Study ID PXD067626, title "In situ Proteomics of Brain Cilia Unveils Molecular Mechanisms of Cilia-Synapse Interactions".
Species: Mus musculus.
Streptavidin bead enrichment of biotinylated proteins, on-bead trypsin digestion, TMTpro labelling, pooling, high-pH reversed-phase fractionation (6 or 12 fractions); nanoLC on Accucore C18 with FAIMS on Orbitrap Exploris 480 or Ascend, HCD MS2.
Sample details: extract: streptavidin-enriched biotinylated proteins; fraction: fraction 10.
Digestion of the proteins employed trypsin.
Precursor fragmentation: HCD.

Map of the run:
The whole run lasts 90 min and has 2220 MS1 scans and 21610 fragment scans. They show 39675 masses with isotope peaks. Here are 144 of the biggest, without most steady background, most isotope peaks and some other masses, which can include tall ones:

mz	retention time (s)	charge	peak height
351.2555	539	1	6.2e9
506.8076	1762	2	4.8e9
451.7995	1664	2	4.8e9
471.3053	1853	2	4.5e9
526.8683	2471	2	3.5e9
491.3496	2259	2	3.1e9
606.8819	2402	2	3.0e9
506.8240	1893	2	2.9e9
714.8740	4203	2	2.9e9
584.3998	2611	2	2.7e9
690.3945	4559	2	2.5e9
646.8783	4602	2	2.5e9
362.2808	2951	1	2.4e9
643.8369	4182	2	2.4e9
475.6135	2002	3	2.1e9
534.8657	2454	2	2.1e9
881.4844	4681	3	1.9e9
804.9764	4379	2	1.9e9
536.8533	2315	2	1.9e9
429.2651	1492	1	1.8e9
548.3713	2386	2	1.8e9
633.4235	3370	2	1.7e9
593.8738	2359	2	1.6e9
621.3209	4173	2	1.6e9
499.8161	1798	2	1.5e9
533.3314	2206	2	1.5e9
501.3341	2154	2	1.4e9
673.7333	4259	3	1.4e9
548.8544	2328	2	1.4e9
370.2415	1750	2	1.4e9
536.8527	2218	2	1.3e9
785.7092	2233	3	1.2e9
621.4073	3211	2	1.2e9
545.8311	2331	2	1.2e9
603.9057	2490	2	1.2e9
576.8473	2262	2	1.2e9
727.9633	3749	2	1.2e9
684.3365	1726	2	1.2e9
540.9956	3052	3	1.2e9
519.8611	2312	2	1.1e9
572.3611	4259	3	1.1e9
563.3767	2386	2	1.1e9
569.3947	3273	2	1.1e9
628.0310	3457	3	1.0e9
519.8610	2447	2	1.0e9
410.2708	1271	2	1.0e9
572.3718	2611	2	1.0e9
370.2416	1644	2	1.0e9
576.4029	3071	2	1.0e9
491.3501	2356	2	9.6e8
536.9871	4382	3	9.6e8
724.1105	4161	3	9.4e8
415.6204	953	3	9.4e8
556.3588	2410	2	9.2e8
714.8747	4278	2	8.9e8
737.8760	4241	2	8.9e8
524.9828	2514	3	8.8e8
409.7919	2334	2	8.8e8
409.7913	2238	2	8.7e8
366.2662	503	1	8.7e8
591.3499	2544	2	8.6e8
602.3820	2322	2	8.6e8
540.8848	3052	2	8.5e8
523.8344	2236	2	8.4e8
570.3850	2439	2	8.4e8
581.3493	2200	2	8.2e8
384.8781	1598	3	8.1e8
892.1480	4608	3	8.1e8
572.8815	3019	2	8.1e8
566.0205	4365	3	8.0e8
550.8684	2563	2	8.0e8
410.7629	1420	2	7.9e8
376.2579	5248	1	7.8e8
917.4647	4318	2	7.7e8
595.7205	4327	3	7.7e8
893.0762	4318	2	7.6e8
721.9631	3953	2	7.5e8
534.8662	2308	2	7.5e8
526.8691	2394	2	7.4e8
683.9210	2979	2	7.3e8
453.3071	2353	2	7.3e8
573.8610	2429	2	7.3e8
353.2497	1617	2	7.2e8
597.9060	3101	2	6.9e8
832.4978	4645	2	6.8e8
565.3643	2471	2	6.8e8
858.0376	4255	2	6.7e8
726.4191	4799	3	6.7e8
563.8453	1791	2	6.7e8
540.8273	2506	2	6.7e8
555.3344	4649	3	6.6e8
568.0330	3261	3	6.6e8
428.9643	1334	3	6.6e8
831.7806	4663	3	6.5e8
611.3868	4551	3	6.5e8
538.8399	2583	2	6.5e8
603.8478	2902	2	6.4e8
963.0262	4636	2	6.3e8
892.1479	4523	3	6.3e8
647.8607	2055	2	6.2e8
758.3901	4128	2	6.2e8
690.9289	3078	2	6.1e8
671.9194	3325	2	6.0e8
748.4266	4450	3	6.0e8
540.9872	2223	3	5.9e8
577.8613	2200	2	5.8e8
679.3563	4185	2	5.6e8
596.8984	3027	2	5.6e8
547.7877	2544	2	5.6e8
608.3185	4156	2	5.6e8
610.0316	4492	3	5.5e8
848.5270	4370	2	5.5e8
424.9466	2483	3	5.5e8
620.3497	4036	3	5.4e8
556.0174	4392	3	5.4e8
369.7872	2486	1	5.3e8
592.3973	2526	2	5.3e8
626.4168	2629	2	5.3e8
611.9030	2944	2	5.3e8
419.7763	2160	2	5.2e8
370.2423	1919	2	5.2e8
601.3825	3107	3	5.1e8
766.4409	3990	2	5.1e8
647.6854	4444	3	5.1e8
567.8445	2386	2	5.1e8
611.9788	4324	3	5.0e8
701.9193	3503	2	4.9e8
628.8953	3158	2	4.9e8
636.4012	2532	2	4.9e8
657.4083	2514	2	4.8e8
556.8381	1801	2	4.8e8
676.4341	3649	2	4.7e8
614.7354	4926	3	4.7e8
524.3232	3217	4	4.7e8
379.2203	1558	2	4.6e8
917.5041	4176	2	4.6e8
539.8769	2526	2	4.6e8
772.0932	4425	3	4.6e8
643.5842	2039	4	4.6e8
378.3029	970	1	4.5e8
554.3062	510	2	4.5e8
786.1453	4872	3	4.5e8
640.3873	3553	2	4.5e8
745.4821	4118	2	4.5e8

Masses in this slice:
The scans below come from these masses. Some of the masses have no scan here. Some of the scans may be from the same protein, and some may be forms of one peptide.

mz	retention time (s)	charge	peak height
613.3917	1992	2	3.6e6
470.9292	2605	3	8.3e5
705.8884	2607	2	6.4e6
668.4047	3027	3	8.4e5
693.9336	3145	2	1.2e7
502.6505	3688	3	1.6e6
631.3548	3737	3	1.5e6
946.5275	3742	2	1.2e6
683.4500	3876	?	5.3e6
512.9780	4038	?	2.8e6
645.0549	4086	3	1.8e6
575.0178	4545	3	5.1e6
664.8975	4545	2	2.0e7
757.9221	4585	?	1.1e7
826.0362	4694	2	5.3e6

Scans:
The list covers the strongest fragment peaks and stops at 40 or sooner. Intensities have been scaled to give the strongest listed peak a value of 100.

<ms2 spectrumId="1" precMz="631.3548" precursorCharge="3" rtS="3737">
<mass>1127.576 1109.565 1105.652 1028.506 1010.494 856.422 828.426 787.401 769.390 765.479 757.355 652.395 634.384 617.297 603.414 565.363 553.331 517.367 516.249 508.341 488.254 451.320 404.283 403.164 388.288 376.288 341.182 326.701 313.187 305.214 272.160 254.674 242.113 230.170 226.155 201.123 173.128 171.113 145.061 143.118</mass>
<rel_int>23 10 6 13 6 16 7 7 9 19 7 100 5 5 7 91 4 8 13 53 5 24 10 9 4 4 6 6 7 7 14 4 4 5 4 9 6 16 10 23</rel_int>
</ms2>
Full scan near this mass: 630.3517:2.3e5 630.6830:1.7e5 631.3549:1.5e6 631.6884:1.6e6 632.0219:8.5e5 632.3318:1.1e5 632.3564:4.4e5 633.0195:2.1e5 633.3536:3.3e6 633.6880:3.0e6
Peak identities:
y4	652.395
y3	565.363
y2	508.341
y1	451.320
a2	143.118
b12	1127.576
y5	765.479
b2	171.113
b3	272.160
b11	1028.506
int PTGM(ox)L	516.249
int SG	145.061
b12-H2O	1109.565
int LS	201.123
int PTGM(ox)	403.164
b8-H2O	769.390
b8	787.401
tag ion	305.214
int LS-CO	173.128
b11-H2O	1010.494
y9	1105.652
int PSGV	341.182
y4^2	326.701
y4-H2O	634.384
y2^2	254.674
int PSG	242.113
y9^2	553.331
Possible sequences:
- GLTPTGM(ox)LPSGVLSGGK(tmtpro) | 0.65
- GLTP(ox)TGMLPSGVLSGGK(tmtpro) | 0.35
Localization is not certain.
From: Protein phosphatase 3 catalytic subunit alpha (Ppp3ca, P63328)

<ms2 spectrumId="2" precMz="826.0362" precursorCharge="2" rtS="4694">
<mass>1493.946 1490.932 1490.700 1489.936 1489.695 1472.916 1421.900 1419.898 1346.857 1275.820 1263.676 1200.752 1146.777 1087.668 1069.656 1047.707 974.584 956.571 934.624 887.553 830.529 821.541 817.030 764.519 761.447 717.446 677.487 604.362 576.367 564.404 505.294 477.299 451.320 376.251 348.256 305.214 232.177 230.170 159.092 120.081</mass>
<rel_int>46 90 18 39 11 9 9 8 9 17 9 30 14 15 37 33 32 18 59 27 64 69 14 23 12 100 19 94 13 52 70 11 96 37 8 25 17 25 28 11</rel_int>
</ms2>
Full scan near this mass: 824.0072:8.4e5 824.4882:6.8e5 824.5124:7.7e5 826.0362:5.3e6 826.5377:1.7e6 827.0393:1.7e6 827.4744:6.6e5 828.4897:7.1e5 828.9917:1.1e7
Peak identities:
b4	717.446
y1	451.320
b3	604.362
b2	505.294
y5	821.541
b5	830.529
y6	934.624
y2	564.404
b8-H2O	1069.656
b1	376.251
y7	1047.707
b7	974.584
b9	1200.752
b6	887.553
tag ion	305.214
y4	764.519
y3	677.487
b7-H2O	956.571
y9	1275.820
b8	1087.668
prec-H2O^2	817.030
y8	1146.777
a3	576.367
a2	477.299
a1	348.256
Possible sequences:
- (tmtpro)-AEVILGSIIK(tmtpro) | 0.99
From: Voltage-gated potassium channel subunit beta-1 (Kcnab1, P63143)

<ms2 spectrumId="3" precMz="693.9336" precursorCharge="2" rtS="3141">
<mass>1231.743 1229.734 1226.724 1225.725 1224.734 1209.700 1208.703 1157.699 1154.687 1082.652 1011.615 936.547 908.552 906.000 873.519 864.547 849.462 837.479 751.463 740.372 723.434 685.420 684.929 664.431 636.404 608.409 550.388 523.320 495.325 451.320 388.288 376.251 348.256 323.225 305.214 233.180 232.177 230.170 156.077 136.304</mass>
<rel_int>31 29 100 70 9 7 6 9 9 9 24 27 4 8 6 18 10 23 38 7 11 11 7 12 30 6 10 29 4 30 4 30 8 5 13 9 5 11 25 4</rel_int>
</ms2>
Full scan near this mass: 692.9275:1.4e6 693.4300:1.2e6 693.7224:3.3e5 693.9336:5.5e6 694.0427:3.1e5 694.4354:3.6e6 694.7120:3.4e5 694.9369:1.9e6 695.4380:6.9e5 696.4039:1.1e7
Peak identities:
y4	751.463
b3	636.404
y1	451.320
b1	376.251
b2	523.320
b6	936.547
y6	1011.615
b5	837.479
y5	864.547
tag ion	305.214
y3	664.431
prec-NH3^2	685.420
b4	723.434
y2	550.388
a1	348.256
prec-H2O^2	684.929
a3	608.409
a6	908.552
a2	495.325
Possible sequences:
- (tmtpro)-AFISNVK(tmtpro) | 0.99
From: Cytoskeleton-associated protein 5 (Ckap5, A2AGT5)

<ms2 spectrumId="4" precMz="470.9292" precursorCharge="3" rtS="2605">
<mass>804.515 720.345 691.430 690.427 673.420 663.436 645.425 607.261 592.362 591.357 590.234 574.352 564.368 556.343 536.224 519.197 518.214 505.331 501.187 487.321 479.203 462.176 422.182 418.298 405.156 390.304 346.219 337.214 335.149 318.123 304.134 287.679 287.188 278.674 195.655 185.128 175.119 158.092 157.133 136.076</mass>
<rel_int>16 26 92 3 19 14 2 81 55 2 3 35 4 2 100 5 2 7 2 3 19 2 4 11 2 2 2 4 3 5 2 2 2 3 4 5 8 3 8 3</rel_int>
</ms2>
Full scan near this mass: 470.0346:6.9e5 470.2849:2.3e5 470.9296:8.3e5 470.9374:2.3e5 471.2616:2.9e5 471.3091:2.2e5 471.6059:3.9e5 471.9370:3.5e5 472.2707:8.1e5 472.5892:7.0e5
Peak identities:
y5	536.224
b4	691.430
y6	607.261
b3	592.362
b3-H2O	574.352
y7	720.345
b4-H2O	673.420
y4	479.203
b5	804.515
a4	663.436
b1	418.298
int LA-CO	157.133
y1	175.119
b2	505.331
y2-NH3	318.123
int LA	185.128
y5-NH3	519.197
a3	564.368
y3	422.182
y1-NH3	158.092
b2-H2O	487.321
y6-NH3	590.234
y2	335.149
a1	390.304
y5-H2O	518.214
y3-NH3	405.156
y6^2	304.134
y4-NH3	462.176
Possible sequences:
- (tmtpro)-ISSVLAGGSC(cam)R | 0.99
From: Keratin, type I cytoskeletal 14 (KRT14, P02533, Homo sapiens) (or a close relative), a common contaminant

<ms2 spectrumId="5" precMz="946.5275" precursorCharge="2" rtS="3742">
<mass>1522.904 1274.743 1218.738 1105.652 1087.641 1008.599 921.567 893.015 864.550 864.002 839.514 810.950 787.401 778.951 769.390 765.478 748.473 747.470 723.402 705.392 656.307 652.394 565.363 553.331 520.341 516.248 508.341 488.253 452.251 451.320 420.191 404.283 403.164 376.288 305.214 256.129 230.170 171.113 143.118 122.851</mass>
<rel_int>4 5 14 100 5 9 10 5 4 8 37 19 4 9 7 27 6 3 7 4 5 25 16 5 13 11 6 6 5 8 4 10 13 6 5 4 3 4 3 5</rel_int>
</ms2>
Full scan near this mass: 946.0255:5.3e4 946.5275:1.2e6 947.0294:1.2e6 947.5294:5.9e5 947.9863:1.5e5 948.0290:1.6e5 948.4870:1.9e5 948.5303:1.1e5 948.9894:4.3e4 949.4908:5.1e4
Peak identities:
y9	1105.652
y5	765.478
y4	652.394
y14^2	810.950
y3	565.363
y10	1218.738
int PTGM(ox)	403.164
int PTGM(ox)L	516.248
y7	921.567
y14-CH4SO^2	778.951
y8	1008.599
y1	451.320
b8-H2O	769.390
b8-CH4SO	723.402
y2	508.341
y9-H2O	1087.641
b5-H2O	452.251
tag ion	305.214
y9^2	553.331
b7-H2O	656.307
b8	787.401
int PTG	256.129
b2	171.113
y6	864.550
y5-H2O	747.470
a2	143.118
Possible sequences:
- GLTPTGM(ox)LPSGVLSGGK(tmtpro) | 0.95
From: Protein phosphatase 3 catalytic subunit alpha (Ppp3ca, P63328)

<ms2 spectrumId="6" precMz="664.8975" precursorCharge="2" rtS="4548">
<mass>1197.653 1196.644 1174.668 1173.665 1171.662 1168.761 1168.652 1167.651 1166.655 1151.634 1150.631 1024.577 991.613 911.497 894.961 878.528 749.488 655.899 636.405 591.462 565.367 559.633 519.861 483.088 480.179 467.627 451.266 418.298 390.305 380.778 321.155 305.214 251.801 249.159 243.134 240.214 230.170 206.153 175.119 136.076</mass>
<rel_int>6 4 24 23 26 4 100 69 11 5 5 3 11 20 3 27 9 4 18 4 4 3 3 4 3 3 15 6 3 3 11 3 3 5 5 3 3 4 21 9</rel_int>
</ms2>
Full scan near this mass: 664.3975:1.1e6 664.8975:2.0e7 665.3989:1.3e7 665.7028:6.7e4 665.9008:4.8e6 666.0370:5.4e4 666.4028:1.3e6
Peak identities:
b5	878.528
y1	175.119
y7	911.497
b3	636.405
y3	451.266
b6	991.613
y2-NH3	321.155
imm Y	136.076
b4	749.488
b1	418.298
prec-H2O^2	655.899
b2	565.367
tag ion	305.214
a1	390.305
Possible sequences:
- (tmtpro)-LFAIEIYR | 0.95
From: Cytoskeleton-associated protein 5 (Ckap5, A2AGT5)

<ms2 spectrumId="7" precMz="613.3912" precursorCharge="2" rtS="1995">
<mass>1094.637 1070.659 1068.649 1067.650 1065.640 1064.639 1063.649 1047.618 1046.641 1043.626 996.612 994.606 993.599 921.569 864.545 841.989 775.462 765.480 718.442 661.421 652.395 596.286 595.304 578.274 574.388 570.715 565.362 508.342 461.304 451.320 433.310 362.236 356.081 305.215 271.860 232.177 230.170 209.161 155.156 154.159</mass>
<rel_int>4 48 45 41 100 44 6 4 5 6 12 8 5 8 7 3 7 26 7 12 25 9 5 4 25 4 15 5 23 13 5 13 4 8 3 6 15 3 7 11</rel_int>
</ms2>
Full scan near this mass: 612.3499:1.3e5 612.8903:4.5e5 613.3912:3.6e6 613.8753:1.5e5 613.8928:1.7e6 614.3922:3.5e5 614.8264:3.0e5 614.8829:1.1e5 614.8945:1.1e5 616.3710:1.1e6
Relative to scan 5, this peptide measures about 666.27 Da lighter. Shared peaks include that scan's y1, y2, y3, y4, y5 and y6.
Peak identities:
y5	765.480
b3	574.388
y4	652.395
b2	461.304
y3	565.362
b1	362.236
y1	451.320
b4	661.421
tag ion	305.215
y6	864.545
b5	718.442
b6	775.462
y2	508.342
a2	433.310
Possible sequences:
- (tmtpro)-GVLSGGK(tmtpro) | 0.99
From: Protein phosphatase 3 catalytic subunit alpha (Ppp3ca, P63328) (or a close relative)

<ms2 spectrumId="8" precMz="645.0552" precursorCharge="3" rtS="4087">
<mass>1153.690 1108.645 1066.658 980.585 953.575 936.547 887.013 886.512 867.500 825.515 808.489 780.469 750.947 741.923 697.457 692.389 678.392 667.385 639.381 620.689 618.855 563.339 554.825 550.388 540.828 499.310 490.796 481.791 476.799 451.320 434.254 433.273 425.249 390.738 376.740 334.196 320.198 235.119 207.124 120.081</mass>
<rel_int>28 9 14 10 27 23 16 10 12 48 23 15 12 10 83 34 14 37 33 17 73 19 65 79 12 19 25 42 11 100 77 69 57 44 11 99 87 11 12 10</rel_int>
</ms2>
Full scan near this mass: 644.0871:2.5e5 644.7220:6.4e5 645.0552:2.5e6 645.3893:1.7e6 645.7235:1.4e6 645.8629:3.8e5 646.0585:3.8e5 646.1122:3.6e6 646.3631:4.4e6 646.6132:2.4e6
Peak identities:
y1	451.320
b3^2	334.196
y3	697.457
y2	550.388
b5^2	434.254
b8^2	618.855
b1	433.273
b7^2	554.825
b5-H2O^2	425.249
y4	825.515
b4^2	390.738
b6-H2O^2	481.791
b3	667.385
b9^2	692.389
prec-NH3^3	639.381
y7	1153.690
y5	953.575
b6^2	490.796
y4-NH3	808.489
y5-NH3	936.547
b4	780.469
y6	1066.658
y10^2	750.947
int PH-CO	207.124
b5	867.500
int PH	235.119
b6	980.585
b10^2	741.923
imm F	120.081
b7	1108.645
Possible sequences:
- (tmtpro)-QPHLSLQQFVK(tmtpro) | 0.99
From: unspecific monooxygenase (Cyp2j9, Q9CRQ9)

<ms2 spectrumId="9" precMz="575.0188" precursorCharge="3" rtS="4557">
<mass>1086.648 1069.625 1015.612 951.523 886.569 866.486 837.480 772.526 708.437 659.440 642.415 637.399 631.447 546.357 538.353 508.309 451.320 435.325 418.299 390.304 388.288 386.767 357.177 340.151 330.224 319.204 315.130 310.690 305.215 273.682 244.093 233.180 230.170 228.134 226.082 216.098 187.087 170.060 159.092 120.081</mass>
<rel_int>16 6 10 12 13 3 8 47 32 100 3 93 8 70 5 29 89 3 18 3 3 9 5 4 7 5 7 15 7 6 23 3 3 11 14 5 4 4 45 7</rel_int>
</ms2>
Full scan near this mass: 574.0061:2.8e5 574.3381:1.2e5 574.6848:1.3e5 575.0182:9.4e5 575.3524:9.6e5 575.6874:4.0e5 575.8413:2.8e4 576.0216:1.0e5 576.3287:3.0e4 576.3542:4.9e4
Peak identities:
b3	659.440
y2	637.399
y1	451.320
b2	546.357
b4	772.526
imm W	159.092
y3	708.437
int NE	244.093
b1	418.299
b7	1086.648
y2-NH3^2	310.690
int NE-H2O	226.082
b5	886.569
y5	951.523
int LN	228.134
b6	1015.612
a3	631.447
y4	837.480
int NEA	315.130
tag ion	305.215
b7-NH3	1069.625
int LNE	357.177
y2^2	319.204
int NE-CO	216.098
b3-NH3	642.415
a1	390.304
Possible sequences:
- (tmtpro)-LQILNEAWK(tmtpro) | 0.99
From: VPS35 endosomal protein-sorting factor-like (Vps35l, Q8BWQ6)

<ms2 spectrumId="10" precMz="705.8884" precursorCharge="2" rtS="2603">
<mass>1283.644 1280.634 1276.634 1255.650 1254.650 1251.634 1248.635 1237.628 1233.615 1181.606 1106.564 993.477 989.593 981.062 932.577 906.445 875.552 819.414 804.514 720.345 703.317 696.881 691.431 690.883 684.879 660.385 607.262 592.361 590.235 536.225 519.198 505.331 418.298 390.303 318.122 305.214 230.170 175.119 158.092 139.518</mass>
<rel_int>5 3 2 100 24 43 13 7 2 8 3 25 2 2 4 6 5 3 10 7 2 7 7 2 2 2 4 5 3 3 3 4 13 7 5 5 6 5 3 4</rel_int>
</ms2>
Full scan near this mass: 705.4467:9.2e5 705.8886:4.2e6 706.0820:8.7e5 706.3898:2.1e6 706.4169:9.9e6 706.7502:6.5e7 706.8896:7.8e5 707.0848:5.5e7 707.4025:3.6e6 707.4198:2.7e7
Same neutral mass as scan 4, in a different charge state and at about the same time. The peaks in common include that scan's b2, b3, b4, b5, y1, y5, y6 and y7.
Peak identities:
y10	993.477
b1	418.298
b5	804.514
b4	691.431
prec-H2O^2	696.881
y7	720.345
a1	390.303
y9	906.445
y1	175.119
b6	875.552
tag ion	305.214
y2-NH3	318.122
b3	592.361
b2	505.331
b7	932.577
y6	607.262
y5-NH3	519.198
y8	819.414
y5	536.225
y1-NH3	158.092
y6-NH3	590.235
b8	989.593
y7-NH3	703.317
Possible sequences:
- (tmtpro)-ISSVLAGGSC(cam)R | 0.99
From: Keratin, type I cytoskeletal 14 (KRT14, P02533, Homo sapiens) (or a close relative), a common contaminant

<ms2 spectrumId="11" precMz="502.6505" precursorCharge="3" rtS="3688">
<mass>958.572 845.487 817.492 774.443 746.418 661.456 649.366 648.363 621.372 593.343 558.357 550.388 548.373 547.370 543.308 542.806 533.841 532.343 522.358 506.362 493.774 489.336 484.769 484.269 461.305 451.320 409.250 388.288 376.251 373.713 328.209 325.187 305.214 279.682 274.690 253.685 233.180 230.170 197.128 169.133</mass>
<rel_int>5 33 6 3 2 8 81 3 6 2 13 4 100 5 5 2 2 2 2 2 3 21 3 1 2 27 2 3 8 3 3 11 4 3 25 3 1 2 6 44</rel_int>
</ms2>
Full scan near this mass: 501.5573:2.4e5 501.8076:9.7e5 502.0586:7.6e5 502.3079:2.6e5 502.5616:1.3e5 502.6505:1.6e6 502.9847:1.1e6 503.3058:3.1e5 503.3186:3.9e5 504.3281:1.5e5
Peak identities:
y2	548.373
b3	649.366
int PV-CO	169.133
b5	845.487
y1	451.320
y2^2	274.690
b2	489.336
b1	376.251
y3	661.456
int PV	197.128
a5	817.492
a3	621.372
b6	958.572
tag ion	305.214
b4	746.418
Possible sequences:
- (tmtpro)-ALC(cam)PVIPK(tmtpro) | 0.99
From: Polyribonucleotide nucleotidyltransferase 1, mitochondrial (Pnpt1, Q8K1R3)

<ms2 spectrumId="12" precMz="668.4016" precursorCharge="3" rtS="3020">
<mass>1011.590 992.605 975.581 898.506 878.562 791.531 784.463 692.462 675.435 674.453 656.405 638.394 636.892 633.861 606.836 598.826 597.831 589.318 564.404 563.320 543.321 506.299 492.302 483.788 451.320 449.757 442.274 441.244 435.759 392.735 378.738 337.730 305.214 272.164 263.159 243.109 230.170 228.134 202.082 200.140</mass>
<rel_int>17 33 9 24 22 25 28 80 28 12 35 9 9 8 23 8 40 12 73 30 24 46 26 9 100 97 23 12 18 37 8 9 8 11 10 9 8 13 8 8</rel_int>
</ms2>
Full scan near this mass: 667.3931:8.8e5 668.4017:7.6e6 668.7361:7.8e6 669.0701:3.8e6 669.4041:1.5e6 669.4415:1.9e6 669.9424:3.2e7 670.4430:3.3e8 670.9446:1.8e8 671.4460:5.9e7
Peak identities:
y1	451.320
b5^2	449.757
y3	692.462
y2	564.404
b6^2	506.299
b8-H2O^2	597.831
b4^2	392.735
b3	656.405
y6	992.605
b7^2	563.320
y3-NH3	675.435
b4	784.463
y4	791.531
b2	543.321
b5	898.506
b1	442.274
b8^2	606.836
y5	878.562
b6	1011.590
int NI	228.134
b5-NH3^2	441.244
y3-H2O	674.453
b2^2	272.164
b2-H2O^2	263.159
y6-NH3	975.581
int QN	243.109
b3-H2O	638.394
int NS	202.082
tag ion	305.214
int NI-CO	200.140
Possible sequences:
- (tmtpro)-HTLQNINSVQLK(tmtpro) | 0.99
From: Cytoskeleton-associated protein 5 (Ckap5, A2AGT5)

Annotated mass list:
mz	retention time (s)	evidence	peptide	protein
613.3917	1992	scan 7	(tmtpro)-GVLSGGK(tmtpro)	Ppp3ca (or a close relative)
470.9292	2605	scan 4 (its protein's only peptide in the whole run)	(tmtpro)-ISSVLAGGSC(cam)R	KRT14 of Homo sapiens (or a close relative), a contaminant (rests on one peptide)
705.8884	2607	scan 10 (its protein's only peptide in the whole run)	(tmtpro)-ISSVLAGGSC(cam)R	KRT14 of Homo sapiens (or a close relative), a contaminant (rests on one peptide)
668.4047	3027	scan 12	(tmtpro)-HTLQNINSVQLK(tmtpro)	Ckap5
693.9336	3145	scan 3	(tmtpro)-AFISNVK(tmtpro)	Ckap5
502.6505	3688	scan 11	(tmtpro)-ALC(cam)PVIPK(tmtpro)	Pnpt1
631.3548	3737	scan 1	GLTPTGM(ox)LPSGVLSGGK(tmtpro) (site uncertain)	Ppp3ca
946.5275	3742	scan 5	GLTPTGM(ox)LPSGVLSGGK(tmtpro)	Ppp3ca
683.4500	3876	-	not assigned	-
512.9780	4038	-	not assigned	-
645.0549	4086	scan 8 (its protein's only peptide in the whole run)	(tmtpro)-QPHLSLQQFVK(tmtpro)	Cyp2j9 (rests on one peptide)
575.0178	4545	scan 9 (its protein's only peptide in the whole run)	(tmtpro)-LQILNEAWK(tmtpro)	Vps35l (rests on one peptide)
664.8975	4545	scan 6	(tmtpro)-LFAIEIYR	Ckap5
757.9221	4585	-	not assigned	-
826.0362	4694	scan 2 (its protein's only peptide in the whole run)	(tmtpro)-AEVILGSIIK(tmtpro)	Kcnab1 (rests on one peptide)

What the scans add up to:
- Scans 1, 5 and 7: 2 peptides of Protein phosphatase 3 catalytic subunit alpha (Ppp3ca, P63328). These scans cover residues 425-441 of its 521 residues. 1 of the peptides could also come from a close relative.
- Scans 3, 6 and 12: 3 peptides of Cytoskeleton-associated protein 5 (Ckap5, A2AGT5). These scans cover residues 186-193, 201-212 and 755-761 of its 2032 residues.